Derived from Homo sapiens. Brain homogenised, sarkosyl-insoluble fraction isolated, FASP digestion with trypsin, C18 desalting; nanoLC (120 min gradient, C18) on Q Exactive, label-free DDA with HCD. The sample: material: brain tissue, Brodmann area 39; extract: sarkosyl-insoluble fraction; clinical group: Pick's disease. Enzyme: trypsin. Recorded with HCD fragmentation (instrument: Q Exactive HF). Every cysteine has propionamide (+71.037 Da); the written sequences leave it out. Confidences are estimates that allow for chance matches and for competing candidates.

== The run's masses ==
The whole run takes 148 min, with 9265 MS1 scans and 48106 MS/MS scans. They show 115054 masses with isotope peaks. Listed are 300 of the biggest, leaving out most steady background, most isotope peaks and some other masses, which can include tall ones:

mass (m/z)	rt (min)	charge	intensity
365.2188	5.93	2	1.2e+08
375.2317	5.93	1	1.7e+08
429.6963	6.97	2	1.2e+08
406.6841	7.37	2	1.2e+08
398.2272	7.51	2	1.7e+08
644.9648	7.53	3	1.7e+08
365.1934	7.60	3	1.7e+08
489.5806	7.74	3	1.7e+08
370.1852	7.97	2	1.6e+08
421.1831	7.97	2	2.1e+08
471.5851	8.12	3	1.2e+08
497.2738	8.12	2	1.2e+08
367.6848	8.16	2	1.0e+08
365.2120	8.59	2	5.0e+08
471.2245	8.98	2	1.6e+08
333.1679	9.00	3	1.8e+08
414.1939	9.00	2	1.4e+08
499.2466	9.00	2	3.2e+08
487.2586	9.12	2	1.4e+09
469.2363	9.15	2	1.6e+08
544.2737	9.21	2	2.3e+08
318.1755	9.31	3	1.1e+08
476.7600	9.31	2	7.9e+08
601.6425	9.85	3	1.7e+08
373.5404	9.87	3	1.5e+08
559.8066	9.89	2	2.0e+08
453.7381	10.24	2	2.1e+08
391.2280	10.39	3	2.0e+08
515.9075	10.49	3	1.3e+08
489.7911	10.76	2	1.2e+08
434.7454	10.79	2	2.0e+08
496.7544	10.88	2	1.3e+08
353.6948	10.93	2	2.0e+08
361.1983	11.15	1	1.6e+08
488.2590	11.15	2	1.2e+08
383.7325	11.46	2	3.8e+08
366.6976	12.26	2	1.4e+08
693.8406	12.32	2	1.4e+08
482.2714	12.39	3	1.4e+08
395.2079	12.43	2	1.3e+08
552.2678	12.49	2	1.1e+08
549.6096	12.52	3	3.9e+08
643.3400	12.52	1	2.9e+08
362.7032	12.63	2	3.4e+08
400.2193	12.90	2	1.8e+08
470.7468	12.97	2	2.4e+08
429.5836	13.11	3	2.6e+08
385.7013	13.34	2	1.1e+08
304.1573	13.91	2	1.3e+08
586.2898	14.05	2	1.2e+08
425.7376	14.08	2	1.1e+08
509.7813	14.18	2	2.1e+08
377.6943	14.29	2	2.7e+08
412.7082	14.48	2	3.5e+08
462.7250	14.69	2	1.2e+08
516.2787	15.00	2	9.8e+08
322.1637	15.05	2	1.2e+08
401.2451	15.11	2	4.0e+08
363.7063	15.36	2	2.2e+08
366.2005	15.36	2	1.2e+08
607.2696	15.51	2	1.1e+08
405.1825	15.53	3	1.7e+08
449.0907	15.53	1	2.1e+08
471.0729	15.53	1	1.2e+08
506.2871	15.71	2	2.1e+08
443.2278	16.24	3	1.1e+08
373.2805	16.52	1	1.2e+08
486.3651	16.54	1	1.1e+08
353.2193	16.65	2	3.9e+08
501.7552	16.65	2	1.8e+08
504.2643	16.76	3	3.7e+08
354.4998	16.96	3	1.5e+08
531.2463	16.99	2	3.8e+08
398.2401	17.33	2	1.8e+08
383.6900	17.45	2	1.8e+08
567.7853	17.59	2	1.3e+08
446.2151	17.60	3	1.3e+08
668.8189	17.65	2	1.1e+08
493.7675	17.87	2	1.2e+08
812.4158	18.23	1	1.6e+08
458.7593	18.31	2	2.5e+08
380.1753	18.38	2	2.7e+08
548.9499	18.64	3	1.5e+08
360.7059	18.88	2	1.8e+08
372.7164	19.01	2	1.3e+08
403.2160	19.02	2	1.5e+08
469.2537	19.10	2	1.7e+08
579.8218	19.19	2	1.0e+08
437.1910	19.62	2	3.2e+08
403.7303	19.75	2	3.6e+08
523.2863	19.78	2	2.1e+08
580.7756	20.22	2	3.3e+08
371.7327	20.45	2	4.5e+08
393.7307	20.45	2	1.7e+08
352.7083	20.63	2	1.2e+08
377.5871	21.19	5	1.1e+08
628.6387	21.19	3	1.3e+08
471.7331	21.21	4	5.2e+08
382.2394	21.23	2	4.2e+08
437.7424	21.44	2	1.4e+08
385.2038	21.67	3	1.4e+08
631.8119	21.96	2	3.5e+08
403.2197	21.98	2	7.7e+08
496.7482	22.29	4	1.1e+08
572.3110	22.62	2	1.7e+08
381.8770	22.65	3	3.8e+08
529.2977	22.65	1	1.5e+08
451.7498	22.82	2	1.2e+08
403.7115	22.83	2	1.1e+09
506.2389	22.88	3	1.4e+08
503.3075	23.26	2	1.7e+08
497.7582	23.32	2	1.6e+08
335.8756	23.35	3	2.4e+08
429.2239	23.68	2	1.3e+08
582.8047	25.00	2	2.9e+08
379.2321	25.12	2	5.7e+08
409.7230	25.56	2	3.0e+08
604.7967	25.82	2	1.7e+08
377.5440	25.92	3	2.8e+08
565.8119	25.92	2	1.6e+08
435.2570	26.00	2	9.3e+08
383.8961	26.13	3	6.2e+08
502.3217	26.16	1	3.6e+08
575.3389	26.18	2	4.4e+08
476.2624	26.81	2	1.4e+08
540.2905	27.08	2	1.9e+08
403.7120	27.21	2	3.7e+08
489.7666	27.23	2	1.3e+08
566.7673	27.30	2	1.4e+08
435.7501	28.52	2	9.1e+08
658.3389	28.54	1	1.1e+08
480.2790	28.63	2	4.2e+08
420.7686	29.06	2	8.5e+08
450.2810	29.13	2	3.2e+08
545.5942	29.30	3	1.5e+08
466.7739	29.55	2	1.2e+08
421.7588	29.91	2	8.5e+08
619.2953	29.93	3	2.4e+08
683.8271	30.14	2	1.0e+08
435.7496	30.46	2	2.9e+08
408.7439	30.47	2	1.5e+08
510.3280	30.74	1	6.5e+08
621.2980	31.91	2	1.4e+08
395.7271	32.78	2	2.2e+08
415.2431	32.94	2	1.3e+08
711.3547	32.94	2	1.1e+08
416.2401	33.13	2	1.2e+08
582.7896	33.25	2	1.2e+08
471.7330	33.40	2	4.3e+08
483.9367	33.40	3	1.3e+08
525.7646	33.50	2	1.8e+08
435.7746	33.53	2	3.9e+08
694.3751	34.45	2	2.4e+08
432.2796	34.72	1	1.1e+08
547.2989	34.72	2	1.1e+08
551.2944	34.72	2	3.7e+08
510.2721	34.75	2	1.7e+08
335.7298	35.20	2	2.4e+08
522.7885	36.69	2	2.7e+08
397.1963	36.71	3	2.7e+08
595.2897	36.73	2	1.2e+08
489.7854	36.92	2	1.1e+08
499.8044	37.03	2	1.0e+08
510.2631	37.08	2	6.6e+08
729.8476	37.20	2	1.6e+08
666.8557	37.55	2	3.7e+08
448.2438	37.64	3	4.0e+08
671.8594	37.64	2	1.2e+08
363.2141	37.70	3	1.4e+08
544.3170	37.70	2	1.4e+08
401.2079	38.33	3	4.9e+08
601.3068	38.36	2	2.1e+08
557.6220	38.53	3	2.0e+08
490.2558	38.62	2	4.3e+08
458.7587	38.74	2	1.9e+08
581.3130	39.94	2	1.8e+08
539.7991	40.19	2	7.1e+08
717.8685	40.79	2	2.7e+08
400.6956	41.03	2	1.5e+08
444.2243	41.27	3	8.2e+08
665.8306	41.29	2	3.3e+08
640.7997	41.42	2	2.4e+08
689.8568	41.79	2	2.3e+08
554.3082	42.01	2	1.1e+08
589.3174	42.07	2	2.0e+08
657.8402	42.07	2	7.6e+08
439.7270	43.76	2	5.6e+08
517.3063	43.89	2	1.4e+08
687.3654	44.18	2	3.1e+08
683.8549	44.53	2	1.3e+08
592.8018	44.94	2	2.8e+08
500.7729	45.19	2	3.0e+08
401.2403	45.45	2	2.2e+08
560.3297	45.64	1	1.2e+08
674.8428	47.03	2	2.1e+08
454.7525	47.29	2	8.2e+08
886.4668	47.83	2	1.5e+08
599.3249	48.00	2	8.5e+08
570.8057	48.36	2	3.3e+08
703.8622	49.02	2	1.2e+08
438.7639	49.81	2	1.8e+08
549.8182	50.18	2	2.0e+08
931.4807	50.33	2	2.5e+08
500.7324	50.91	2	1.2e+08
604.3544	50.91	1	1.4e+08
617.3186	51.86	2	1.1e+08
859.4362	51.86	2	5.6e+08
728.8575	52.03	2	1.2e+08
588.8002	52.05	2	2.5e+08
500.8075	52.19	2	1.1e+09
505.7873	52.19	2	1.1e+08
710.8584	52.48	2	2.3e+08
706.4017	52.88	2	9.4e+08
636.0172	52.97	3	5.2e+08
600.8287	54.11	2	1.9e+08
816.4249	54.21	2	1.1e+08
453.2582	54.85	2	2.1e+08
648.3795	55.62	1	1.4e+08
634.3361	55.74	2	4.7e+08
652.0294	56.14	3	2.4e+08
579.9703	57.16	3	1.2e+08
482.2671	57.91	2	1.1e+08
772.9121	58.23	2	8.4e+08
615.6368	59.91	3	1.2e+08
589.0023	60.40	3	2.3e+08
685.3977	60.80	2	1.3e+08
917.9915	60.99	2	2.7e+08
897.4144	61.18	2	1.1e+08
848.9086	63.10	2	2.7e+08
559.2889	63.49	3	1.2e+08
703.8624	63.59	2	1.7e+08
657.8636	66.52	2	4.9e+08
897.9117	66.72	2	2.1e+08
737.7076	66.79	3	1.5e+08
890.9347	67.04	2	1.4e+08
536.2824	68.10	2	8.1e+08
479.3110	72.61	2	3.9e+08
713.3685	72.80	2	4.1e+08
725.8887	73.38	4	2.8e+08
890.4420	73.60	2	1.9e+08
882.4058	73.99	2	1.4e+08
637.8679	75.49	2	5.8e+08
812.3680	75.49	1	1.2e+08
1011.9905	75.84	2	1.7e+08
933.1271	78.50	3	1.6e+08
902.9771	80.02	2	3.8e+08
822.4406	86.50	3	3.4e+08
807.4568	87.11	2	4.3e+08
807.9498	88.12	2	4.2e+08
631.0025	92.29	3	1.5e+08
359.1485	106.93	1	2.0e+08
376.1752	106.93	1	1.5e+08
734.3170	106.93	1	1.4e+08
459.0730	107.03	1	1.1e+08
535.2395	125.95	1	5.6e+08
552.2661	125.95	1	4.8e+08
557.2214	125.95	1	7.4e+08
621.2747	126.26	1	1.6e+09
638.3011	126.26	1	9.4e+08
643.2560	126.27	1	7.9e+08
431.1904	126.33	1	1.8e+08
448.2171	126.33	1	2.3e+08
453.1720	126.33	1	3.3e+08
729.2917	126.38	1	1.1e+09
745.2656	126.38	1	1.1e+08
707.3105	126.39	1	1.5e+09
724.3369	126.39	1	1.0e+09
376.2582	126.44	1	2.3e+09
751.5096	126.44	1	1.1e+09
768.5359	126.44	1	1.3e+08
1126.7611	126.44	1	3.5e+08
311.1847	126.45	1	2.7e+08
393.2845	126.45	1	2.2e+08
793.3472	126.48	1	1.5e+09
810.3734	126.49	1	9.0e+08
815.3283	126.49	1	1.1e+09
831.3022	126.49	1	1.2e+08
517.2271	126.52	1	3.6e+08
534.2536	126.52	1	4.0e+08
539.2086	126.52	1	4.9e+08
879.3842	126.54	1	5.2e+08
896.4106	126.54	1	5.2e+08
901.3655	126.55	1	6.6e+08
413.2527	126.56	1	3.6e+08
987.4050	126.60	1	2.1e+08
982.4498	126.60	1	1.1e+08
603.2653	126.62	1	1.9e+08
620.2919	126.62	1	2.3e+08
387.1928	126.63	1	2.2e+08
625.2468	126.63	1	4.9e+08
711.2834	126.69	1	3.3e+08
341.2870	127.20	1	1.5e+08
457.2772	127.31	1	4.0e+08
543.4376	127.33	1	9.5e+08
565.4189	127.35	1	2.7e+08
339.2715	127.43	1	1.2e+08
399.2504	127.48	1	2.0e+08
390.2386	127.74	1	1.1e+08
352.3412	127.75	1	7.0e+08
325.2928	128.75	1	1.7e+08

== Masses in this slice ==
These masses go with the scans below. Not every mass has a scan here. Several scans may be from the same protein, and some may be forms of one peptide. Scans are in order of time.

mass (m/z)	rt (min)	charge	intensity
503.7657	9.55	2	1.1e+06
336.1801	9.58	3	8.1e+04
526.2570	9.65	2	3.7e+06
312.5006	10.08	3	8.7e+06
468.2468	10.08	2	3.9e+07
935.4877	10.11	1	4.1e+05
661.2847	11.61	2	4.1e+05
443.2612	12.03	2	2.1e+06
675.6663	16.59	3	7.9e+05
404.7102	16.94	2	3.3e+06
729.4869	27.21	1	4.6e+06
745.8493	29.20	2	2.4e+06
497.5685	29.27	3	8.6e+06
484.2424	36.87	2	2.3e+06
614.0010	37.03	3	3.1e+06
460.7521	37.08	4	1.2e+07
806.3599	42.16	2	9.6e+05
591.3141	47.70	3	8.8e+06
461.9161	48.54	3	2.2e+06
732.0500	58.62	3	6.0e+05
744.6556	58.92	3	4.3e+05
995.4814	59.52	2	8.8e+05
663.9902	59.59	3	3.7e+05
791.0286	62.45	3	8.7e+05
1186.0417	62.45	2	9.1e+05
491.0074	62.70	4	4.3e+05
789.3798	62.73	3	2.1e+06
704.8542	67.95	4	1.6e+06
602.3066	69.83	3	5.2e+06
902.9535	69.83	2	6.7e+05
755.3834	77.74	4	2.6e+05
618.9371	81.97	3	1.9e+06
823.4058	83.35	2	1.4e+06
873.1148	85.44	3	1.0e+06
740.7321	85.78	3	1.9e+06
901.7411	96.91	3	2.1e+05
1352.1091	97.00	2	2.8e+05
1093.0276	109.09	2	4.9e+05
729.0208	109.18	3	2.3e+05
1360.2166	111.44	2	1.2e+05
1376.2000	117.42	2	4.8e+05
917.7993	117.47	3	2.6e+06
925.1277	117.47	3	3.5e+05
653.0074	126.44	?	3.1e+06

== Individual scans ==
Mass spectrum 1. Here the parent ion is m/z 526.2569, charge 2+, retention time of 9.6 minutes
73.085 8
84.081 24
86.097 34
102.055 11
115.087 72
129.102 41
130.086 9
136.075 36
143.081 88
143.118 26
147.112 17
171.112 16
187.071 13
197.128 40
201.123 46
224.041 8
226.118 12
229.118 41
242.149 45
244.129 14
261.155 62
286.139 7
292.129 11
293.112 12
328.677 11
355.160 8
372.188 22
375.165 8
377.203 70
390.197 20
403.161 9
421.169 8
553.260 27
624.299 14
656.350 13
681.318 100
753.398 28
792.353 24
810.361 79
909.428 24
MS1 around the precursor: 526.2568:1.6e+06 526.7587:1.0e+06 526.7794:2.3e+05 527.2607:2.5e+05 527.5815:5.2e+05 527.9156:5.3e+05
Explained peaks:
y(1): 147.112
y(2): 261.155
y(3): 390.197
y(4): 553.260
y(5): 624.299
y(6): 681.318
y(7): 810.361
y(8): 909.428
b(2): 143.081
b(3): 242.149
y(1)-H2O: 129.102
y(1)-NH3: 130.086
y(2)-NH3: 244.129
y(3)-H2O: 372.188
y(7)-H2O: 792.353
a(2): 115.087
AV-CO internal: 143.118
AV internal: 171.112
EG internal: 187.071
VE-CO internal: 201.123
VE internal: 229.118
VEG internal: 286.139
GAY internal: 292.129
YE internal: 293.112
EGAY internal: 421.169
imm K-NH3: 84.081
imm E: 102.055
imm Y: 136.075
ID: AAVEGAYENK, 99%
From: Isoform LCRMP-1 of Dihydropyrimidinase-related protein 1 (CRMP1, Q14194-2)

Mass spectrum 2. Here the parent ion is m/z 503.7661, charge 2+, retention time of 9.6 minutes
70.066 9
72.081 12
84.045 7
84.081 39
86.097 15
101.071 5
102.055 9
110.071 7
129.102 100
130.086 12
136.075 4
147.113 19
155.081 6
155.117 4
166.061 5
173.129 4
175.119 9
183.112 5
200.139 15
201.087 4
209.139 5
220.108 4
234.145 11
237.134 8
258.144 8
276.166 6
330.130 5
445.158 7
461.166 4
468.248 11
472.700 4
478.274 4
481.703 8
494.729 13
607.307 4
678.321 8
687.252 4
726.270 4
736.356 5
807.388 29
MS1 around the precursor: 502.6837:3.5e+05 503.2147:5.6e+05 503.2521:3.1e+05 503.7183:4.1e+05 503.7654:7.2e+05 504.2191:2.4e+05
Explained peaks:
y(1): 147.113
y(2): 234.145
y(4): 478.274
y(5): 607.307
y(6): 736.356
y(7): 807.388
y(8)(2+): 468.248
b(2): 200.139
y(1)-H2O: 129.102
y(1)-NH3: 130.086
b(2)-NH3: 183.112
AEE internal: 330.130
AEEM internal: 461.166
imm E-H2O: 84.045
imm K-NH3: 84.081
imm L/I: 86.097
imm E: 102.055
ID: AKAEEMLSK, 99%
From: Growth factor receptor-bound protein 2 (GRB2, P62993)

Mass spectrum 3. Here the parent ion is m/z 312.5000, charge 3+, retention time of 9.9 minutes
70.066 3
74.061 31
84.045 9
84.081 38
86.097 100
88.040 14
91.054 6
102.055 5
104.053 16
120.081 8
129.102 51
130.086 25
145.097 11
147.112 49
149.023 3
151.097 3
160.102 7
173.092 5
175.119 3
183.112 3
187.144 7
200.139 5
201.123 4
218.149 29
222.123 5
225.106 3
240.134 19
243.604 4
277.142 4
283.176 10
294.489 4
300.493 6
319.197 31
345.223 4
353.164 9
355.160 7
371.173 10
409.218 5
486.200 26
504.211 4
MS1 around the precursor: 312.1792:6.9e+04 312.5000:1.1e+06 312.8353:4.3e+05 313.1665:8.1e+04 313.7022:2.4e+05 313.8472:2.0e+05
Explained peaks:
y(1): 147.112
y(1)(2+): 74.061
y(2): 218.149
y(3): 319.197
y(3)(2+): 160.102
b(4): 504.211
y(1)-H2O: 129.102
y(1)-NH3: 130.086
y(2)-H2O: 200.139
y(2)-NH3: 201.123
y(3)-H2O(2+): 151.097
b(2)-H2O: 240.134
b(3)-H2O: 371.173
b(4)-H2O: 486.200
b(4)-H2O(2+): 243.604
a(1): 102.055
TA-CO internal: 145.097
TA internal: 173.092
imm E-H2O: 84.045
imm K-NH3: 84.081
imm L/I: 86.097
imm D: 88.040
imm M: 104.053
ID: EKMDLTAK, 99%
From: Malate dehydrogenase, cytoplasmic (MDH1, P40925)

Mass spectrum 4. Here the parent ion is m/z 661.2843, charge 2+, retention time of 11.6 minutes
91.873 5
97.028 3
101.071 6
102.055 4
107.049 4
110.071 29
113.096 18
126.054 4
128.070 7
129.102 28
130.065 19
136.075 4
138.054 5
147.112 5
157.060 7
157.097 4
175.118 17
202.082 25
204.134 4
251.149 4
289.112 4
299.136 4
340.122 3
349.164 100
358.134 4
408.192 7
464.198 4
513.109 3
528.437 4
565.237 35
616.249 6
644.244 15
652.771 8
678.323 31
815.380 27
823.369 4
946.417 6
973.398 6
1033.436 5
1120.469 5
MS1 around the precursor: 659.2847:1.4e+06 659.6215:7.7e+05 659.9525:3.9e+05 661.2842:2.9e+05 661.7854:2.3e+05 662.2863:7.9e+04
Explained peaks:
y(1): 175.118
y(2): 349.164
y(3): 464.198
y(4): 565.237
y(5): 678.323
y(6): 815.380
y(6)(2+): 408.192
y(7): 946.417
y(8): 1033.436
y(9): 1120.469
b(2): 202.082
b(3): 289.112
b(6): 644.244
b(9): 973.398
b(4)-H2O: 358.134
a(6): 616.249
p-NH3(2+): 652.771
HI internal: 251.149
imm H: 110.071
ID: SNSSMHITDCR, 99%
From: Ribonuclease pancreatic (RNASE1, P07998)

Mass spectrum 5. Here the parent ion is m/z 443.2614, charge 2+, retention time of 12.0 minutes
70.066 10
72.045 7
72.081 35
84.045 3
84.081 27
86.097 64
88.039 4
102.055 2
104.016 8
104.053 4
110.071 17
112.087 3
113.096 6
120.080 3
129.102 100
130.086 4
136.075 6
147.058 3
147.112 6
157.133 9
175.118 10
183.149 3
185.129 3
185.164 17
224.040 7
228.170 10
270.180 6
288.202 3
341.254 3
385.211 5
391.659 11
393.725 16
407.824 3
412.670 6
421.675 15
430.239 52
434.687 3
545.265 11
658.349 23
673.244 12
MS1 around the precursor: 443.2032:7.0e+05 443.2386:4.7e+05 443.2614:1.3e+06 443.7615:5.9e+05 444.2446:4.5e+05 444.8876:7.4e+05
Explained peaks:
y(1): 175.118
y(4): 430.239
y(5): 545.265
y(6): 658.349
y(7)(2+): 393.725
b(2): 228.170
b(3): 341.254
y(7)-NH3(2+): 385.211
imm P: 70.066
imm V: 72.081
imm K-NH3: 84.081
imm L/I: 86.097
imm D: 88.039
imm R-NH3: 112.087
ID: VKLDPTGR, 99%
From: Alpha-mannosidase 2C1 (MAN2C1, Q9NTJ4)

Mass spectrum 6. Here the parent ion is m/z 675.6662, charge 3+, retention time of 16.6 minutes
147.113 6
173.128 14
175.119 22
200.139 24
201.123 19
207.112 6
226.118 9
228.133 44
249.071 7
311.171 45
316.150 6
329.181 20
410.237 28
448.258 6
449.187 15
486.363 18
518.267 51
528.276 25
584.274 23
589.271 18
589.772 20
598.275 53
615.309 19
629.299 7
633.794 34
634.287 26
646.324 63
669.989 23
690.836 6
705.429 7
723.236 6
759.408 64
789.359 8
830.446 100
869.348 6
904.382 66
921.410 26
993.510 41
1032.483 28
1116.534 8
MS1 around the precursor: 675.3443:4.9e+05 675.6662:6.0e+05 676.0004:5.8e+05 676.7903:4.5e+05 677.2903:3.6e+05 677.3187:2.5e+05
Explained peaks:
y(1): 175.119
y(4): 518.267
y(5): 646.324
y(6): 759.408
y(7): 830.446
y(8): 993.510
b(2): 201.123
b(5): 615.309
b(6): 789.359
b(7): 904.382
b(8): 1032.483
b(9)(2+): 598.275
b(10)(2+): 633.794
y(5)-NH3: 629.299
b(9)-H2O(2+): 589.271
a(2): 173.128
p-NH3(3+): 669.989
LQS-H2O internal: 311.171
LQS internal: 329.181
b(9)-H2O(2+) iso1: 589.772
ID: ISREECDKYALQSQQR, 99%
From: 3-ketoacyl-CoA thiolase, mitochondrial (ACAA2, P42765)

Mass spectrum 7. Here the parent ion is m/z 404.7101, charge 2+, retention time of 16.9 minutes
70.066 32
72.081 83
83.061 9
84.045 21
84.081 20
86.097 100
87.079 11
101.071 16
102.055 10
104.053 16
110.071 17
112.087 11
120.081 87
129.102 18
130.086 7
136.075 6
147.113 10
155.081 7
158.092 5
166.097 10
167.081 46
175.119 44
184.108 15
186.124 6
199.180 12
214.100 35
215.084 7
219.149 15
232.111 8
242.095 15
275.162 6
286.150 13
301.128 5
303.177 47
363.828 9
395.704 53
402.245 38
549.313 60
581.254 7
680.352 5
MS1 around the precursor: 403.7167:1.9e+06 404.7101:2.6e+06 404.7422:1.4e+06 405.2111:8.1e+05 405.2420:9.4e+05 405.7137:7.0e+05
Explained peaks:
y(1): 175.119
y(4): 402.245
y(6): 680.352
y(1)-NH3: 158.092
a(1): 101.071
p-H2O(2+): 395.704
imm V: 72.081
imm Q-NH3: 84.045
imm M: 104.053
imm R-NH3: 112.087
imm F: 120.081
ID: QFMGVAR, 50% or QMFGVAR, 35%
From: Regulating synaptic membrane exocytosis protein 4 (RIMS4, Q9H426), if the peptide is right

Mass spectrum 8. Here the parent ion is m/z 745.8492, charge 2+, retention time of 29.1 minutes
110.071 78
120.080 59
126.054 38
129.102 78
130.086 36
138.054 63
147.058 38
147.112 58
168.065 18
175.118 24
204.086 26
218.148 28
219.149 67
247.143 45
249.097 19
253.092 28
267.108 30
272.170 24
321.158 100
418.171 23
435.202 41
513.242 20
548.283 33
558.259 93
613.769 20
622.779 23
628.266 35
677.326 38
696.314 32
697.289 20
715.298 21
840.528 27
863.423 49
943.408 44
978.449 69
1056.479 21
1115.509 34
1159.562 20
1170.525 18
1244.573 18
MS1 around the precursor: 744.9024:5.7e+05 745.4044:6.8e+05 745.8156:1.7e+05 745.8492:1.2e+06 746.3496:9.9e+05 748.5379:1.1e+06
Explained peaks:
y(1): 147.112
y(2): 321.158
y(3): 435.202
y(4): 548.283
y(5): 677.326
y(7): 863.423
y(8): 978.449
y(9): 1115.509
y(9)(2+): 558.259
y(10)(2+): 622.779
y(11)(2+): 696.314
b(2): 247.143
b(4): 513.242
b(5): 628.266
b(6): 715.298
b(8): 943.408
b(10): 1170.525
y(1)-H2O: 129.102
y(1)-NH3: 130.086
y(3)-NH3: 418.171
y(10)-H2O(2+): 613.769
b(6)-H2O: 697.289
a(2): 219.149
EH-H2O internal: 249.097
HD internal: 253.092
EH internal: 267.108
imm H: 110.071
imm F: 120.080
ID: VFEHDSVELNCK, 99%
From: S-formylglutathione hydrolase (ESD, P10768)

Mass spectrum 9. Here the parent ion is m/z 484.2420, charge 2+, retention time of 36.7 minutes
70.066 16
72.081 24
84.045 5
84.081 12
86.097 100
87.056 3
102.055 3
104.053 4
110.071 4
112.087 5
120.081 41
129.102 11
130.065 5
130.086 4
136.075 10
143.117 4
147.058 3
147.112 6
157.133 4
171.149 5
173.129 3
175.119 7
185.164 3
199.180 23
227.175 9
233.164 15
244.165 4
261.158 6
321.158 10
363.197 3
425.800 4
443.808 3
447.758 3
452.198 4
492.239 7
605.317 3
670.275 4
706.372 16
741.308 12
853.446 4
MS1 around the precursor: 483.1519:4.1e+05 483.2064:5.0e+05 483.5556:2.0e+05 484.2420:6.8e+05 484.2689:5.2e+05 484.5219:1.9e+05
Explained peaks:
y(1): 147.112
y(2): 321.158
y(3): 452.198
y(5): 670.275
y(6): 741.308
b(2): 227.175
y(1)-H2O: 129.102
y(1)-NH3: 130.086
a(2): 199.180
imm K-NH3: 84.081
imm L/I: 86.097
imm M: 104.053
ID: LLASMMCK, 99%
From: Phosphoribosyl pyrophosphate synthase-associated protein 2 (PRPSAP2, O60256)

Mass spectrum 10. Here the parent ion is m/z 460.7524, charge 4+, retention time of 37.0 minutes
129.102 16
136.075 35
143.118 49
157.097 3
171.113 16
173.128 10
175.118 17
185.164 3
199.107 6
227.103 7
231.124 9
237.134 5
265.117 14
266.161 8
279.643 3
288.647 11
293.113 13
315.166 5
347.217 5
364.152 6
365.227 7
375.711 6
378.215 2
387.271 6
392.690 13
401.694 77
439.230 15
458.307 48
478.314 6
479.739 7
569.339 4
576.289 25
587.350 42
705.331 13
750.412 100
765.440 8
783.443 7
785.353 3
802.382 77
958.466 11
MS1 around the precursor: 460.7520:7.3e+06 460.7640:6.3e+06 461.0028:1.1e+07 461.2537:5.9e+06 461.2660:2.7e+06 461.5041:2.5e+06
Explained peaks:
y(1): 175.118
y(3): 439.230
y(4): 576.289
y(4)(2+): 288.647
y(5): 705.331
y(6): 802.382
y(6)(2+): 401.694
y(8): 958.466
y(8)(2+): 479.739
b(2): 266.161
b(3): 365.227
b(4): 478.314
b(7): 783.443
y(4)-H2O(2+): 279.643
y(6)-NH3: 785.353
y(6)-H2O(2+): 392.690
b(3)-H2O: 347.217
b(7)-H2O: 765.440
VG-CO internal: 129.102
VG internal: 157.097
PE-CO internal: 199.107
PE internal: 227.103
HV internal: 237.134
TY internal: 265.117
GTVG internal: 315.166
imm Y: 136.075
ID: KHVLFGTVGVPEHTYR, 99%
From: Thy-1 membrane glycoprotein (THY1, P04216)

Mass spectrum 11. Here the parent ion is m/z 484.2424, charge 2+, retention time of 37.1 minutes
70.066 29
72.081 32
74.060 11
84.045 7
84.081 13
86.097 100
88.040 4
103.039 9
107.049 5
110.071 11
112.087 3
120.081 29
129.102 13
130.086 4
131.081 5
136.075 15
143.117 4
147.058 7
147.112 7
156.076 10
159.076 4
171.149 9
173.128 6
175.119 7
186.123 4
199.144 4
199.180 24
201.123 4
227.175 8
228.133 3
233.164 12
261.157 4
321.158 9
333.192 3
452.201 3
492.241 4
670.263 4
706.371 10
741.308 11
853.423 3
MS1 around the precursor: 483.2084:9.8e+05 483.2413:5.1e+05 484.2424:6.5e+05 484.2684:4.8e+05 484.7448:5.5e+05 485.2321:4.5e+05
The same precursor as scan 9 and at about the same time. Shared peaks include that scan's b(2), y(1), y(2), y(3) and y(6).
Explained peaks:
y(1): 147.112
y(2): 321.158
y(3): 452.201
y(6): 741.308
b(2): 227.175
y(1)-H2O: 129.102
y(1)-NH3: 130.086
a(2): 199.180
imm K-NH3: 84.081
imm L/I: 86.097
ID: LLASMMCK, 99%
From: Phosphoribosyl pyrophosphate synthase-associated protein 2 (PRPSAP2, O60256)

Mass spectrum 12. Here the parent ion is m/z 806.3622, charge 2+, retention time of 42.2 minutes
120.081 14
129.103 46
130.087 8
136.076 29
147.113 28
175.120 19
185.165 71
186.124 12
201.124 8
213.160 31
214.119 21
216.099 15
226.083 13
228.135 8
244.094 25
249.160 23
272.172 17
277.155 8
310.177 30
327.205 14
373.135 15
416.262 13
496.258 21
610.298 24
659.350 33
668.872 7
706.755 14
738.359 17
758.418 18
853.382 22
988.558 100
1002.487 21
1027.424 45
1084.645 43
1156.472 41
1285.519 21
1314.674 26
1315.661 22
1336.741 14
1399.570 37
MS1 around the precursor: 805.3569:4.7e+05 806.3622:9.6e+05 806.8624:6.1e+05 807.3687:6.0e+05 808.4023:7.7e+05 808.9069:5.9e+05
Explained peaks:
y(1): 147.113
y(2): 310.177
y(3): 496.258
y(4): 610.298
y(5): 738.359
y(6): 853.382
y(7): 1027.424
y(8): 1156.472
y(9): 1285.519
y(10): 1399.570
b(2): 213.160
b(3): 327.205
y(1)-H2O: 129.103
y(1)-NH3: 130.087
a(2): 185.165
NE-CO internal: 216.099
NE-H2O internal: 226.083
LN internal: 228.135
NE internal: 244.094
NEE internal: 373.135
imm Y: 136.076
ID: VLNEECDQNWYK, 99%
From: Growth factor receptor-bound protein 2 (GRB2, P62993)

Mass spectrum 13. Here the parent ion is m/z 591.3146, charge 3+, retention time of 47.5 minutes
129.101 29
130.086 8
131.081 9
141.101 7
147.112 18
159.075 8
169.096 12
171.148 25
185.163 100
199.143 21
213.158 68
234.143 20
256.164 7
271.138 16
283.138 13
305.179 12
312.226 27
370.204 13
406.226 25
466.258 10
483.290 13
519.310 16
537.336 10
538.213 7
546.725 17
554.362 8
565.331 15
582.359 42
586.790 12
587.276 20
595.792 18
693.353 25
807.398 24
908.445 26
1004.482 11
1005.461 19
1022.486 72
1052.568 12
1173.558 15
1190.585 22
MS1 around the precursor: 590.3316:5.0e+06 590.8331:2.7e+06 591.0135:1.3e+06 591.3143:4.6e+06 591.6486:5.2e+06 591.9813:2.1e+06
Explained peaks:
y(1): 147.112
y(2): 234.143
y(3): 305.179
y(4): 406.226
y(5): 519.310
y(6): 693.353
y(7): 807.398
y(8): 908.445
y(9): 1022.486
y(11): 1190.585
y(11)(2+): 595.792
b(2): 213.158
b(3): 312.226
b(6): 582.359
y(1)-H2O: 129.101
y(1)-NH3: 130.086
y(9)-H2O: 1004.482
y(9)-NH3: 1005.461
y(11)-NH3: 1173.558
y(11)-H2O(2+): 586.790
y(11)-NH3(2+): 587.276
b(6)-NH3: 565.331
a(2): 185.163
a(6): 554.362
AS-CO internal: 131.081
PA-CO internal: 141.101
AS internal: 159.075
PA internal: 169.096
VV-CO internal: 171.148
VV internal: 199.143
VVG internal: 256.164
VGN internal: 271.138
NPA internal: 283.138
VVGN internal: 370.204
ID: VIVVGNPANTNCLTASK, 99%
From: Malate dehydrogenase, cytoplasmic (MDH1, P40925)

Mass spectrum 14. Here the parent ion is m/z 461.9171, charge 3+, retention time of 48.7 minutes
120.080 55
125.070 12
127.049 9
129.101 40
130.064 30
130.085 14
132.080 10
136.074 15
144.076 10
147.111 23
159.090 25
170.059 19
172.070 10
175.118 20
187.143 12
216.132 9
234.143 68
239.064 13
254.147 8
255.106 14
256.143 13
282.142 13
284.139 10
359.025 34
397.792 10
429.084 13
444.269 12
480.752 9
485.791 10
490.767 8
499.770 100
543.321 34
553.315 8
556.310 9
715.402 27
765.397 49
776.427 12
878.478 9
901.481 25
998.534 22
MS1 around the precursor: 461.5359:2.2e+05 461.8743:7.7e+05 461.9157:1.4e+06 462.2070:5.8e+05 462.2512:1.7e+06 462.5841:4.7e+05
Explained peaks:
y(1): 147.111
y(2): 234.143
y(6): 715.402
y(7): 901.481
y(8): 998.534
y(8)(2+): 499.770
y(9)(2+): 556.310
b(2): 172.070
y(1)-H2O: 129.101
y(1)-NH3: 130.085
y(2)-H2O: 216.132
y(8)-H2O(2+): 490.767
b(3)-H2O: 255.106
a(2): 144.076
PW-CO internal: 256.143
PW internal: 284.139
PWLRPD internal: 765.397
imm W: 159.090
ID: NGTLPWLRPDSK, 99%
From: S-adenosylmethionine synthase isoform type-2 (MAT2A, P31153)

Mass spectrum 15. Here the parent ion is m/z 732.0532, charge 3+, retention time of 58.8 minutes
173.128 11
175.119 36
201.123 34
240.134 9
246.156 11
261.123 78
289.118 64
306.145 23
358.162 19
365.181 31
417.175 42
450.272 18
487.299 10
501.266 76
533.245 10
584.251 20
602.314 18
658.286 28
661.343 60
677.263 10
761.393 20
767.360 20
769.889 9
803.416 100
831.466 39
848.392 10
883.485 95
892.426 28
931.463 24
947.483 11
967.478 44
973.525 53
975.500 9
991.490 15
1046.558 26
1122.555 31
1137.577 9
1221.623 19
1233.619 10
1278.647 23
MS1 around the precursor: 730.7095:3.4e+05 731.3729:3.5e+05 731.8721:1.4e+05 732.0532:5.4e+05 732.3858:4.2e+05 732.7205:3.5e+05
Explained peaks:
y(1): 175.119
y(2): 246.156
y(4): 487.299
y(5): 661.343
y(7): 803.416
y(9): 973.525
y(16)(2+): 769.889
b(13): 1122.555
b(14): 1221.623
b(15): 1278.647
b(14)-H2O(2+): 602.314
ID: AGESVLVHGASGGVGLAACQIAR, 90%
From: Quinone oxidoreductase (CRYZ, Q08257)

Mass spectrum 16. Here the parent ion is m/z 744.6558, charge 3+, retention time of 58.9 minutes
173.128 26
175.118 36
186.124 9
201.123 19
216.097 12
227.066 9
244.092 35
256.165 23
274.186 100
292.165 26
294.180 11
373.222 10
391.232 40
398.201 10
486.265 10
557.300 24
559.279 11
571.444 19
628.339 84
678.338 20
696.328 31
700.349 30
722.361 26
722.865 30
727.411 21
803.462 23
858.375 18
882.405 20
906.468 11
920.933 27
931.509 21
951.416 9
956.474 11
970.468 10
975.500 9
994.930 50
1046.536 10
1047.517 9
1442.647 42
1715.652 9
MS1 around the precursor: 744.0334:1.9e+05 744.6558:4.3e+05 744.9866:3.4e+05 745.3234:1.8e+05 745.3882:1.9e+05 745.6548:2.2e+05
Explained peaks:
y(1): 175.118
y(2): 274.186
y(4): 486.265
y(5): 557.300
y(6): 628.339
y(7): 727.411
y(9): 956.474
y(17)(2+): 951.416
y(18)(2+): 994.930
b(2): 244.092
b(2)-NH3: 227.066
a(2): 216.097
ID: DQSGEYECSALNDVAAPDVR and a sodium ion in place of a proton (+21.982 Da), position not fixed by the fragments, 90%
From: Opioid-binding protein/cell adhesion molecule (OPCML, Q14982)

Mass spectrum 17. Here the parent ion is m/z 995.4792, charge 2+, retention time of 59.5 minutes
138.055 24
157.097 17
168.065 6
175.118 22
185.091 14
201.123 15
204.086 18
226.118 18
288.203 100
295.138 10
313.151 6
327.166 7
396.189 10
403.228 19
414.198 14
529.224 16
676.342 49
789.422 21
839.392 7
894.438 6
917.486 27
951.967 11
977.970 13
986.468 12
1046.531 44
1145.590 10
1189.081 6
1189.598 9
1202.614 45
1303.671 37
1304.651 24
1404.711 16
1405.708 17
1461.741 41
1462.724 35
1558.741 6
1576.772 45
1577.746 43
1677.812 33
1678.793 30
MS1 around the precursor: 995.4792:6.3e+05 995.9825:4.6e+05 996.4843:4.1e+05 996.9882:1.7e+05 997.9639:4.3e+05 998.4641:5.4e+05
Explained peaks:
y(1): 175.118
y(2): 288.203
y(3): 403.228
y(5): 676.342
y(6): 789.422
y(7): 917.486
y(8): 1046.531
y(9): 1145.590
y(10): 1202.614
y(11): 1303.671
y(12): 1404.711
y(13): 1461.741
y(14): 1576.772
y(15): 1677.812
y(17)(2+): 951.967
b(2): 185.091
b(3): 313.151
b(4): 414.198
b(5): 529.224
y(14)-H2O: 1558.741
y(16)-H2O(2+): 894.438
b(3)-H2O: 295.138
b(4)-H2O: 396.189
a(2): 157.097
p-H2O(2+): 986.468
PQ internal: 226.118
PQT internal: 327.166
y(12) iso1: 1405.708
ID: SPQTN(+0.98)GTTGVEQICVDIR, 99%
From: Isoform 4 of Neuronal membrane glycoprotein M6-b (GPM6B, Q13491-4) (or a close relative)

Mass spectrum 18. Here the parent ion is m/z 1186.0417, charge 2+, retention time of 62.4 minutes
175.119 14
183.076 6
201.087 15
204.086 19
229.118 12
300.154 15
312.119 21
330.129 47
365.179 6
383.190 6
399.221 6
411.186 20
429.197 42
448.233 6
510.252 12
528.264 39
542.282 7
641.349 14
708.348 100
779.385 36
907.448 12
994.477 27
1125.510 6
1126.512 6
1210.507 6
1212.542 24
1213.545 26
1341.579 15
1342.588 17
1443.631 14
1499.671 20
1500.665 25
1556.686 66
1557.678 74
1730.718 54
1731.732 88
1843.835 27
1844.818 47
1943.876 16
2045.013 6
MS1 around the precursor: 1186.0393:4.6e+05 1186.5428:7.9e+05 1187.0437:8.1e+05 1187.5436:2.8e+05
Explained peaks:
y(1): 175.119
y(3): 448.233
y(5): 708.348
y(6): 779.385
y(7): 907.448
y(8): 994.477
y(9): 1125.510
y(10): 1212.542
y(11): 1341.579
y(13): 1499.671
y(14): 1556.686
y(15): 1730.718
b(2): 201.087
b(3): 330.129
b(4): 429.197
b(5): 528.264
b(6): 641.349
b(2)-H2O: 183.076
b(3)-H2O: 312.119
b(4)-H2O: 411.186
b(5)-H2O: 510.252
EV internal: 229.118
AEV internal: 300.154
AEVV internal: 399.221
y(9) iso1: 1126.512
y(10) iso1: 1213.545
y(11) iso1: 1342.588
y(13) iso1: 1500.665
y(14) iso1: 1557.678
y(15) iso1: 1731.732
ID: EAEVVLCGGTESMSQAPYCVR, 99%
From: 3-ketoacyl-CoA thiolase, mitochondrial (ACAA2, P42765)

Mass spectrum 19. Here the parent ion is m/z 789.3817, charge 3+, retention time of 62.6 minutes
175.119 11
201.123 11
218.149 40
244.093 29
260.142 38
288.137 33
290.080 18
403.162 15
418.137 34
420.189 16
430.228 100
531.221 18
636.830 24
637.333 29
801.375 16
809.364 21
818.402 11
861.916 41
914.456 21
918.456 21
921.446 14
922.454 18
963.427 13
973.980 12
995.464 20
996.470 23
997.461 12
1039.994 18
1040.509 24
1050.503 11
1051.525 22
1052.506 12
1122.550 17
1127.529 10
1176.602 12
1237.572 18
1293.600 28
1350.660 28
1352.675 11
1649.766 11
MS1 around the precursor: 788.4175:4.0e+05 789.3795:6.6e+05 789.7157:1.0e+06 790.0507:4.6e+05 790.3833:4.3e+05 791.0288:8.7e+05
Explained peaks:
y(2): 218.149
y(4): 430.228
y(7): 801.375
y(8): 914.456
y(10): 1122.550
y(11): 1237.572
y(12): 1350.660
y(15)(2+): 818.402
y(16)(2+): 861.916
y(17)(2+): 918.456
y(19)(2+): 1039.994
b(2): 288.137
b(3): 403.162
b(4): 531.221
y(2)-NH3: 201.123
y(18)-NH3(2+): 973.980
a(2): 260.142
DQ internal: 244.093
CD internal: 290.080
CDQ internal: 418.137
ID: ICDQISDAVLDAHLQQDPDAK, 99%
From: S-adenosylmethionine synthase isoform type-2 (MAT2A, P31153)

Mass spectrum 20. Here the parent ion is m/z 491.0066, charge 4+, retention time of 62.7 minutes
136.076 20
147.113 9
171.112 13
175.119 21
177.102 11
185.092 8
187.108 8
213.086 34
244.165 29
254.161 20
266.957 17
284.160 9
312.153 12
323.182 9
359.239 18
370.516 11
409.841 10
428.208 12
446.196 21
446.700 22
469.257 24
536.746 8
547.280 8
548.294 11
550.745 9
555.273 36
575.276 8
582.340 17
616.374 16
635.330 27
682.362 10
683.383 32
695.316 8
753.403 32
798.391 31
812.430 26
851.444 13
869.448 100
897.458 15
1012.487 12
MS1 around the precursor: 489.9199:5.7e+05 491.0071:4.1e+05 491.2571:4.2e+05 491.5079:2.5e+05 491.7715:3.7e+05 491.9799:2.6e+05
Explained peaks:
y(1): 175.119
y(4): 548.294
y(5): 635.330
y(6): 798.391
y(7): 897.458
y(8): 1012.487
y(9)(2+): 555.273
y(9)(3+): 370.516
b(7): 682.362
b(8): 753.403
a(2): 177.102
VPD internal: 312.153
imm Y: 136.076
ID: GFGHIGIAVPDVYSACKR, 99%
From: Lactoylglutathione lyase (GLO1, Q04760)
Probably co-isolated: IGETIFFR [z=2] - b(2) 171.112, y(3) 469.257, y(4) 582.340, y(5) 683.383, y(6) 812.430, y(7) 869.448

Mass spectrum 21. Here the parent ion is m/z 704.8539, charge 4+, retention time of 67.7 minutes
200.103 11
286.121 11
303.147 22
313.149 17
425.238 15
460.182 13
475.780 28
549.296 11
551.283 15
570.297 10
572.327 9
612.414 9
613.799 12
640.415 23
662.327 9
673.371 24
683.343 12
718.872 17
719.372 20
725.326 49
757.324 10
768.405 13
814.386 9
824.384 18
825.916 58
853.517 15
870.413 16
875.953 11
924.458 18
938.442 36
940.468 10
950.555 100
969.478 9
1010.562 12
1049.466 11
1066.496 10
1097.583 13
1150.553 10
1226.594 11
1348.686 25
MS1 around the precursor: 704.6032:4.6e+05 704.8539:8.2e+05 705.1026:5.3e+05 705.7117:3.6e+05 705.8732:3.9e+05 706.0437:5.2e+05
Explained peaks:
y(4): 551.283
y(5): 725.326
y(7): 938.442
y(8): 1066.496
b(2): 303.147
b(10): 1226.594
b(10)(2+): 613.799
b(11)(2+): 662.327
b(12)(2+): 718.872
b(13)(2+): 768.405
b(14)(2+): 825.916
y(8)-NH3: 1049.466
y(16)-NH3(2+): 969.478
y(19)-NH3(2+): 1150.553
b(2)-NH3: 286.121
PLVD internal: 425.238
b(12)(2+) iso1: 719.372
ID: CKPVNTFVHEPLVDVQNVCFQEK with an M+1 precursor, 99%
From: Ribonuclease pancreatic (RNASE1, P07998)

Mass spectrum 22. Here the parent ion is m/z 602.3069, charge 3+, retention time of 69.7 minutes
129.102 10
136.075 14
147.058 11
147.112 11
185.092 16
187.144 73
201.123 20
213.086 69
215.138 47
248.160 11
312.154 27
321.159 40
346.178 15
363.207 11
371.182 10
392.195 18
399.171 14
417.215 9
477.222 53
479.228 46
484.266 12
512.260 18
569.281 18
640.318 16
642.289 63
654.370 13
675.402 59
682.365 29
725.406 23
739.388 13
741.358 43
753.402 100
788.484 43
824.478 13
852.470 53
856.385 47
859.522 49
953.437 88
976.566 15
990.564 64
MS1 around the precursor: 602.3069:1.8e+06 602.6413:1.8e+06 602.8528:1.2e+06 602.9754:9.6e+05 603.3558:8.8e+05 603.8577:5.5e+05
Compared with scan 20, this peptide measures about 156.10 Da lighter. The peaks in common include that scan's b(7) and b(8). Shifted by that mass: scan 20's y(4) to 392.195 (y(3) here), y(5) to 479.228 (y(4) here), y(6) to 642.289 (y(5) here), y(7) to 741.358 (y(6) here), y(8) to 856.385 (y(7) here).
Explained peaks:
y(1): 147.112
y(2): 321.159
y(3): 392.195
y(4): 479.228
y(5): 642.289
y(6): 741.358
y(6)(2+): 371.182
y(7): 856.385
y(8): 953.437
y(8)(2+): 477.222
b(5): 512.260
b(6): 569.281
b(7): 682.365
b(8): 753.402
b(9): 852.470
y(1)-H2O: 129.102
a(5): 484.266
a(7): 654.370
a(8): 725.406
a(9): 824.478
PD-CO internal: 185.092
PD internal: 213.086
VPD internal: 312.154
imm Y: 136.075
ID: GFGHIGIAVPDVYSACK, 99%
From: Lactoylglutathione lyase (GLO1, Q04760)

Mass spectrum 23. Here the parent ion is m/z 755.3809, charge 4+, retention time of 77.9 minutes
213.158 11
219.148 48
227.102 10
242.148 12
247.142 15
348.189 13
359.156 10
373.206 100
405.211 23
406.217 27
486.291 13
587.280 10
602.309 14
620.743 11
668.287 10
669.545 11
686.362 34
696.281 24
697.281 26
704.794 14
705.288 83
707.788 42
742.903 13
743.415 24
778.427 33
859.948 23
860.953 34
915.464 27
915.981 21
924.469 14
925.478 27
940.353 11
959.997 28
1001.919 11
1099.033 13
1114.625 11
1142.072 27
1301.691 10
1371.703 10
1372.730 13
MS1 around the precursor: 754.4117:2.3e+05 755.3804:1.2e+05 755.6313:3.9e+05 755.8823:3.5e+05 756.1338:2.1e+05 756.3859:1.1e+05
Explained peaks:
y(3): 373.206
y(4): 486.291
y(9): 1114.625
y(12): 1371.703
y(12)(2+): 686.362
y(13)(2+): 742.903
y(14)(2+): 778.427
y(15)(2+): 859.948
y(16)(2+): 924.469
y(17)(2+): 959.997
y(21)(2+): 1142.072
b(2): 247.142
b(3): 348.189
y(16)-H2O(2+): 915.464
y(16)-NH3(2+): 915.981
a(2): 219.148
PE internal: 227.102
ID: VFTSSTISGGYAEYALAADHTVYKLPEK, 90%
From: Quinone oxidoreductase (CRYZ, Q08257)

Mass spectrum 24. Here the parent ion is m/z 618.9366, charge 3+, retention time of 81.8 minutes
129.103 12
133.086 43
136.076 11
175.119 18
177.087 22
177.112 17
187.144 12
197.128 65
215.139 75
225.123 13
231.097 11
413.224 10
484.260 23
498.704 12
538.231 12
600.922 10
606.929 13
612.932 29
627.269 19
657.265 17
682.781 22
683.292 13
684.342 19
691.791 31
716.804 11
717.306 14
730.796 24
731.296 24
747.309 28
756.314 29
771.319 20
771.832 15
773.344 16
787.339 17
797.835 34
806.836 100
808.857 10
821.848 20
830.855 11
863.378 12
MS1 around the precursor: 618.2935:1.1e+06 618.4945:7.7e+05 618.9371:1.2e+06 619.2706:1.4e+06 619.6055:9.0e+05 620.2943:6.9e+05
Explained peaks:
y(2): 177.087
y(11)(2+): 627.269
y(12)(2+): 691.791
y(13)(2+): 756.314
y(14)(2+): 806.836
y(15)(2+): 863.378
y(12)-H2O(2+): 682.781
y(13)-H2O(2+): 747.309
y(14)-H2O(2+): 797.835
b(2)-H2O: 225.123
b(11)-H2O(2+): 657.265
b(12)-H2O(2+): 730.796
b(13)-H2O(2+): 787.339
b(14)-H2O(2+): 830.855
a(2): 215.139
p-H2O(3+): 612.932
TE internal: 231.097
b(12)-H2O(2+) iso1: 731.296
ID: ELTEEKESAFEFLSSA plus a calcium ion in place of two protons (+37.947 Da), site not determined, 40%
From: Malate dehydrogenase, cytoplasmic (MDH1, P40925), if the peptide is right

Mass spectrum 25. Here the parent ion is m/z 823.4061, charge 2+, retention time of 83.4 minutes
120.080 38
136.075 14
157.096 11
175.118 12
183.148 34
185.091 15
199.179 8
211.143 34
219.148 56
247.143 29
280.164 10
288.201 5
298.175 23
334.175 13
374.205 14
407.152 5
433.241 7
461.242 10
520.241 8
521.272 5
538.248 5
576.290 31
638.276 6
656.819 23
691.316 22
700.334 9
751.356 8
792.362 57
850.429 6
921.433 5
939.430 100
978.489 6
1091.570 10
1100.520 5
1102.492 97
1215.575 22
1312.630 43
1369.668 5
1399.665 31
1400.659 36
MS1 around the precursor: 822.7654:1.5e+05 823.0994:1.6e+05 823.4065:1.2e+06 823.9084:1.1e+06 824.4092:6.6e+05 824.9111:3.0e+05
Explained peaks:
y(1): 175.118
y(2): 288.201
y(4): 576.290
y(5): 691.316
y(6): 792.362
y(7): 939.430
y(8): 1102.492
y(9): 1215.575
y(10): 1312.630
y(10)(2+): 656.819
y(11): 1399.665
y(11)(2+): 700.334
b(2): 247.143
b(3): 334.175
a(2): 219.148
SP-CO internal: 157.096
PL-CO internal: 183.148
SP internal: 185.091
PL internal: 211.143
SPL-H2O internal: 280.164
SPL internal: 298.175
PLY internal: 374.205
PLYF internal: 521.272
imm F: 120.080
imm Y: 136.075
y(11) iso1: 1400.659
ID: FVSPLYFTDCNLR, 99%
From: Alpha-mannosidase 2C1 (MAN2C1, Q9NTJ4)
Probably co-isolated: EPESILQVLSQM(+15.99)EK [z=2] - y(5) 638.276, y(7) 850.429, y(8) 978.489, y(9) 1091.570

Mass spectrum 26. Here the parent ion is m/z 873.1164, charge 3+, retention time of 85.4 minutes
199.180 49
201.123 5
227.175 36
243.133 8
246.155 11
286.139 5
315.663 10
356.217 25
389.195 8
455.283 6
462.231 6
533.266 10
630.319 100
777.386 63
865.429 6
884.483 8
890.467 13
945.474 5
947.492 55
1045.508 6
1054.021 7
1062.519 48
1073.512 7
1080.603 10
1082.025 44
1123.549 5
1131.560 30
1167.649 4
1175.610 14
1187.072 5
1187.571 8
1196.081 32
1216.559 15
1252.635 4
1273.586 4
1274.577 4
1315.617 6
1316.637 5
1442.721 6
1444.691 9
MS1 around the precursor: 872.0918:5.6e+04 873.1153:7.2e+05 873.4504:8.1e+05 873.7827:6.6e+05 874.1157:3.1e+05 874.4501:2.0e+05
Explained peaks:
y(2): 246.155
y(4): 462.231
y(5): 533.266
y(6): 630.319
y(6)(2+): 315.663
y(7): 777.386
y(7)(2+): 389.195
y(8): 890.467
y(9): 947.492
y(10): 1062.519
y(11): 1175.610
y(17)(2+): 945.474
y(20)(2+): 1082.025
y(21)(2+): 1131.560
y(22)(2+): 1196.081
b(2): 227.175
b(3): 356.217
b(4): 455.283
b(8): 884.483
b(10): 1080.603
b(13): 1442.721
y(20)-NH3(2+): 1073.512
y(22)-H2O(2+): 1187.072
y(22)-NH3(2+): 1187.571
a(2): 199.180
LE internal: 243.133
EVG internal: 286.139
ID: LLEVGSERPVSCTLDGLFPASEAR, 99%
From: Intercellular adhesion molecule 5 (ICAM5, Q9UMF0)

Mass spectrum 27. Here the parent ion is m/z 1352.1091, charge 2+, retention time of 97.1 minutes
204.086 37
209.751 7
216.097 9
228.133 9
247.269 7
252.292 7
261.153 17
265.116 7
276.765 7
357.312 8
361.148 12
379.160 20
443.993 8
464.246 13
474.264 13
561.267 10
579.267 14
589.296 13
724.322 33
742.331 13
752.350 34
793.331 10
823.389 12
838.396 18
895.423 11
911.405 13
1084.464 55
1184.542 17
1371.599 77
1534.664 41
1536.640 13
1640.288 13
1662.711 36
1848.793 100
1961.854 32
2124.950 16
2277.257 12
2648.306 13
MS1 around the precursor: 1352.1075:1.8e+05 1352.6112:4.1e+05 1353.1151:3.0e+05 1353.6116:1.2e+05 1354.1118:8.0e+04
Explained peaks:
y(2): 261.153
y(4): 474.264
y(5): 589.296
y(6): 752.350
y(7): 823.389
y(9): 1084.464
y(12): 1371.599
y(13): 1534.664
y(15): 1662.711
y(17): 1848.793
y(18): 1961.854
y(19): 2124.950
b(2): 265.116
b(3): 379.160
b(5): 579.267
b(6): 742.331
b(3)-H2O: 361.148
b(5)-H2O: 561.267
b(6)-H2O: 724.322
b(7)-NH3: 838.396
b(8)-NH3: 895.423
TN internal: 216.097
NL internal: 228.133
ID: YTNLSYIGEGAYGMVCSAYDNVNK, 99%
From: Mitogen-activated protein kinase 1 (MAPK1, P28482)

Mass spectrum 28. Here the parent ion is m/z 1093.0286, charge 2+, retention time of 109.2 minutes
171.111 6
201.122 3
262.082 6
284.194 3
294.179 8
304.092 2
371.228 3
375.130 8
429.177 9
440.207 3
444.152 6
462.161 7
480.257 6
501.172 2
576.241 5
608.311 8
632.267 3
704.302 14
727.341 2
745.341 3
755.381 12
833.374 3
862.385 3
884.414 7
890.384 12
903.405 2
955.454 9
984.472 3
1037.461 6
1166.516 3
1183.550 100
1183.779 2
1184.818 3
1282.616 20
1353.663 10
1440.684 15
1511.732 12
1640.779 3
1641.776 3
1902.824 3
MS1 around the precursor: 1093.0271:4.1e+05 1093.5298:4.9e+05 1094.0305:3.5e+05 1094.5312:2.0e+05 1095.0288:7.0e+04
Explained peaks:
y(2): 294.179
y(3): 480.257
y(4): 608.311
y(5): 755.381
y(6): 884.414
y(7): 955.454
y(9): 1183.550
y(10): 1282.616
y(11): 1353.663
y(12): 1440.684
y(13): 1511.732
y(14): 1640.779
b(2): 171.111
b(3): 284.194
b(4): 371.228
b(7): 745.341
b(9): 903.405
y(9)-NH3: 1166.516
b(7)-H2O: 727.341
b(10)-H2O: 984.472
LS internal: 201.122
SC internal: 262.082
CE internal: 304.092
CEA internal: 375.130
PMAE internal: 429.177
SCEA internal: 462.161
PMAEF internal: 576.241
PMAEFQ internal: 704.302
y(14) iso1: 1641.776
ID: GILSCEASAVPMAEFQWFK, 99%
From: Opioid-binding protein/cell adhesion molecule (OPCML, Q14982)

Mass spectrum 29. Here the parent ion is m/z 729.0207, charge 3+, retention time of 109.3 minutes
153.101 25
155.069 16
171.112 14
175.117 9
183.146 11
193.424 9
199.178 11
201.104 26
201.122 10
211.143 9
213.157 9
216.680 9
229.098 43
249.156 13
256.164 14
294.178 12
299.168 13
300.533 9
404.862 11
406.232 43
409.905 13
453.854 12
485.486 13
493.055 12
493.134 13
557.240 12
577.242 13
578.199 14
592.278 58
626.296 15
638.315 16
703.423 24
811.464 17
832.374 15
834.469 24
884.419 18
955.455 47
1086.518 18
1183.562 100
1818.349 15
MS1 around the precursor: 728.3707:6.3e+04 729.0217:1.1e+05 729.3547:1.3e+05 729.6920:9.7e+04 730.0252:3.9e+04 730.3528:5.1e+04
Same neutral mass as scan 28, in a different charge state and at about the same time. Shared peaks include scan 28's b(2), y(2), y(6), y(7) and y(9).
Explained peaks:
y(2): 294.178
y(6): 884.419
y(7): 955.455
y(8): 1086.518
y(9): 1183.562
y(9)(2+): 592.278
b(2): 171.112
b(8): 832.374
b(2)-H2O: 153.101
ID: GILSCEASAVPMAEFQWFK, 90%
From: Opioid-binding protein/cell adhesion molecule (OPCML, Q14982)

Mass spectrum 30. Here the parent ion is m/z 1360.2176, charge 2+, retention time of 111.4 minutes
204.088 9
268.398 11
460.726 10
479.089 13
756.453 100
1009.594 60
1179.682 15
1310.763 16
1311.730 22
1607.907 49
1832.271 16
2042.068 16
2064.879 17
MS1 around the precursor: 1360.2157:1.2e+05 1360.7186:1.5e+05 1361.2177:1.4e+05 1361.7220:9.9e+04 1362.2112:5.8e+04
Explained peaks:
y(8): 756.453
y(11): 1009.594
y(14): 1310.763
y(17): 1607.907
ID: IVGYFVSGCDPSIMGIGPVPAISGALK, 60%
From: 3-ketoacyl-CoA thiolase, mitochondrial (ACAA2, P42765), if the peptide is right

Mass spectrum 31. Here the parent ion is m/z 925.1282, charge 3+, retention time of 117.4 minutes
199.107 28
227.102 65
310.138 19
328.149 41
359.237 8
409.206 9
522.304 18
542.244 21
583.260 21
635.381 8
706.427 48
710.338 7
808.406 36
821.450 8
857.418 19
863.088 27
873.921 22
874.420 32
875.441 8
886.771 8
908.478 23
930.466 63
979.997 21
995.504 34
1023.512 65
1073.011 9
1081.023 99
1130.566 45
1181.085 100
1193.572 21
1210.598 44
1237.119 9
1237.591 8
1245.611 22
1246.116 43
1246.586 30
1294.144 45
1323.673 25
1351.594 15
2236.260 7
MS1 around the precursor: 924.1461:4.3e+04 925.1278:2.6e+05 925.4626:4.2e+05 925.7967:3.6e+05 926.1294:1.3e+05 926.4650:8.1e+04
Explained peaks: -
ID: no reliable match

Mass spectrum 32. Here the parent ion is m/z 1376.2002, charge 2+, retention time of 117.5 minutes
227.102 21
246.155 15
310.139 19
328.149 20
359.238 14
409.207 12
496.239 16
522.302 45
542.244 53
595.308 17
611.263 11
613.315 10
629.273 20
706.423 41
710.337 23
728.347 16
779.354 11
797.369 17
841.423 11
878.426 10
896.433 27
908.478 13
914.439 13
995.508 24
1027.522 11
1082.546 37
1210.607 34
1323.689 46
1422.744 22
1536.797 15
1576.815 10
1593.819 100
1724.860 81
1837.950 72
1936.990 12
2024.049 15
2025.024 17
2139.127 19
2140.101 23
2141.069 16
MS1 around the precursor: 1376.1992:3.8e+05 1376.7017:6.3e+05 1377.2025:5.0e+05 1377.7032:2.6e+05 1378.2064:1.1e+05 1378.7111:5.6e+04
Explained peaks:
y(2): 246.155
y(3): 359.238
y(4): 522.302
y(6): 706.423
y(8): 908.478
y(9): 995.508
y(10): 1082.546
y(11): 1210.607
y(12): 1323.689
y(13): 1422.744
y(14): 1536.797
y(15): 1593.819
y(16): 1724.860
y(17): 1837.950
y(18): 1936.990
y(19): 2024.049
b(6): 613.315
b(7): 728.347
b(9): 914.439
b(10): 1027.522
y(15)-NH3: 1576.815
b(5)-H2O: 496.239
b(6)-H2O: 595.308
b(7)-H2O: 710.337
b(8)-H2O: 797.369
b(9)-H2O: 896.433
PE internal: 227.102
PET-H2O internal: 310.139
PET internal: 328.149
PETVD internal: 542.244
PETVDS internal: 629.273
ID: VSPETVDSVIMGNVLQSSSDAIYLAR, 99%
From: 3-ketoacyl-CoA thiolase, mitochondrial (ACAA2, P42765)

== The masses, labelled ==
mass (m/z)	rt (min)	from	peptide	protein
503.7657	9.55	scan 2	AKAEEMLSK	GRB2
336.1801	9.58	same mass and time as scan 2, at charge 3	AKAEEMLSK	GRB2
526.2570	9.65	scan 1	AAVEGAYENK	CRMP1
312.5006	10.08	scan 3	EKMDLTAK	MDH1
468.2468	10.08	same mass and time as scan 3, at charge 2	EKMDLTAK	MDH1
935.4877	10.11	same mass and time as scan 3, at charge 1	EKMDLTAK	MDH1
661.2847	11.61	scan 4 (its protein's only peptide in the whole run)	SNSSMHITDCR	RNASE1 (rests on one peptide)
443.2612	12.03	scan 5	VKLDPTGR	MAN2C1
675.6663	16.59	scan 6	ISREECDKYALQSQQR	ACAA2
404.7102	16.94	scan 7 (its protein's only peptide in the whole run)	QFMGVAR (uncertain)	RIMS4, if the peptide is right (rests on one peptide)
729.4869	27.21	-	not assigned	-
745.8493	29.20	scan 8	VFEHDSVELNCK	ESD
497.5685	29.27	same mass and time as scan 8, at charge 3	VFEHDSVELNCK	ESD
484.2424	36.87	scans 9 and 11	LLASMMCK	PRPSAP2
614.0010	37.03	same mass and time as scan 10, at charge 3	KHVLFGTVGVPEHTYR	THY1
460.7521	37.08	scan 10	KHVLFGTVGVPEHTYR	THY1
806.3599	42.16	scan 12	VLNEECDQNWYK	GRB2
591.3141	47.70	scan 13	VIVVGNPANTNCLTASK	MDH1
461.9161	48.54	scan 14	NGTLPWLRPDSK	MAT2A
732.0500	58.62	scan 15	AGESVLVHGASGGVGLAACQIAR	CRYZ
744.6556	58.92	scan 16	DQSGEYECSALNDVAAPDVR plus a sodium ion in place of a proton (+21.982 Da), site not determined	OPCML
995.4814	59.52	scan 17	SPQTN(+0.98)GTTGVEQICVDIR	GPM6B (or a close relative)
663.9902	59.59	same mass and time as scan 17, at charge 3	SPQTN(+0.98)GTTGVEQICVDIR	GPM6B (or a close relative)
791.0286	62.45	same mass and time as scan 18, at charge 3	EAEVVLCGGTESMSQAPYCVR	ACAA2
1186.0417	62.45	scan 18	EAEVVLCGGTESMSQAPYCVR	ACAA2
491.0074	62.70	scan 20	GFGHIGIAVPDVYSACKR	GLO1
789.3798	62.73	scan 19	ICDQISDAVLDAHLQQDPDAK	MAT2A
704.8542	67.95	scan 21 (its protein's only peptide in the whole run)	CKPVNTFVHEPLVDVQNVCFQEK with an M+1 precursor	RNASE1 (rests on one peptide)
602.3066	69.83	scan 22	GFGHIGIAVPDVYSACK	GLO1
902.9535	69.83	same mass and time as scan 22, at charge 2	GFGHIGIAVPDVYSACK	GLO1
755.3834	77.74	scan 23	VFTSSTISGGYAEYALAADHTVYKLPEK	CRYZ
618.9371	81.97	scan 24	ELTEEKESAFEFLSSA, carrying a calcium ion in place of two protons (+37.947 Da) at an undetermined site (only a guess)	MDH1, if the peptide is right
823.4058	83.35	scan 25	FVSPLYFTDCNLR	MAN2C1
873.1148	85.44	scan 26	LLEVGSERPVSCTLDGLFPASEAR	ICAM5
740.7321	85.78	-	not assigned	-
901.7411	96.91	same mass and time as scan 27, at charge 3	YTNLSYIGEGAYGMVCSAYDNVNK	MAPK1
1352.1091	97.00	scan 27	YTNLSYIGEGAYGMVCSAYDNVNK	MAPK1
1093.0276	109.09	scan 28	GILSCEASAVPMAEFQWFK	OPCML
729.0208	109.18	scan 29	GILSCEASAVPMAEFQWFK	OPCML
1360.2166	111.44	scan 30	IVGYFVSGCDPSIMGIGPVPAISGALK (uncertain)	ACAA2, if the peptide is right
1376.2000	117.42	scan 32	VSPETVDSVIMGNVLQSSSDAIYLAR	ACAA2
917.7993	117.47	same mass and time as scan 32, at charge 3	VSPETVDSVIMGNVLQSSSDAIYLAR	ACAA2
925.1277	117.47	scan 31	not assigned	-
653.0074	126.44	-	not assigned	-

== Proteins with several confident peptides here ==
- Scans 2 and 12: 2 peptides of Growth factor receptor-bound protein 2 (GRB2, P62993). These scans cover residues 27-38 and 68-76 of its 217 residues.
- Scans 3 and 13: 2 peptides of Malate dehydrogenase, cytoplasmic (MDH1, P40925). These scans cover residues 126-142 and 311-318 of its 334 residues. Scan 24 may belong here too.
- Scans 4 and 21: 2 peptides of Ribonuclease pancreatic (RNASE1, P07998). These scans cover residues 68-90 and 103-113 of its 156 residues.
- Scans 5 and 25: 2 peptides of Alpha-mannosidase 2C1 (MAN2C1, Q9NTJ4). These scans cover residues 20-32 and 696-703 of its 1040 residues.
- Scans 6, 18 and 32: 3 peptides of 3-ketoacyl-CoA thiolase, mitochondrial (ACAA2, P42765). These scans cover residues 46-71, 110-130 and 174-189 of its 397 residues. Scan 30 may belong here too.
- Scans 14 and 19: 2 peptides of S-adenosylmethionine synthase isoform type-2 (MAT2A, P31153). These scans cover residues 33-53 and 170-181 of its 395 residues.
- Scans 15 and 23: 2 peptides of Quinone oxidoreductase (CRYZ, Q08257). These scans cover residues 93-120 and 148-170 of its 329 residues.
- Scans 16, 28 and 29: 2 peptides of Opioid-binding protein/cell adhesion molecule (OPCML, Q14982). These scans cover residues 195-214 and 240-258 of its 345 residues.
- Scans 20 and 22: 2 peptides of Lactoylglutathione lyase (GLO1, Q04760). These scans cover residues 124-141 of its 184 residues.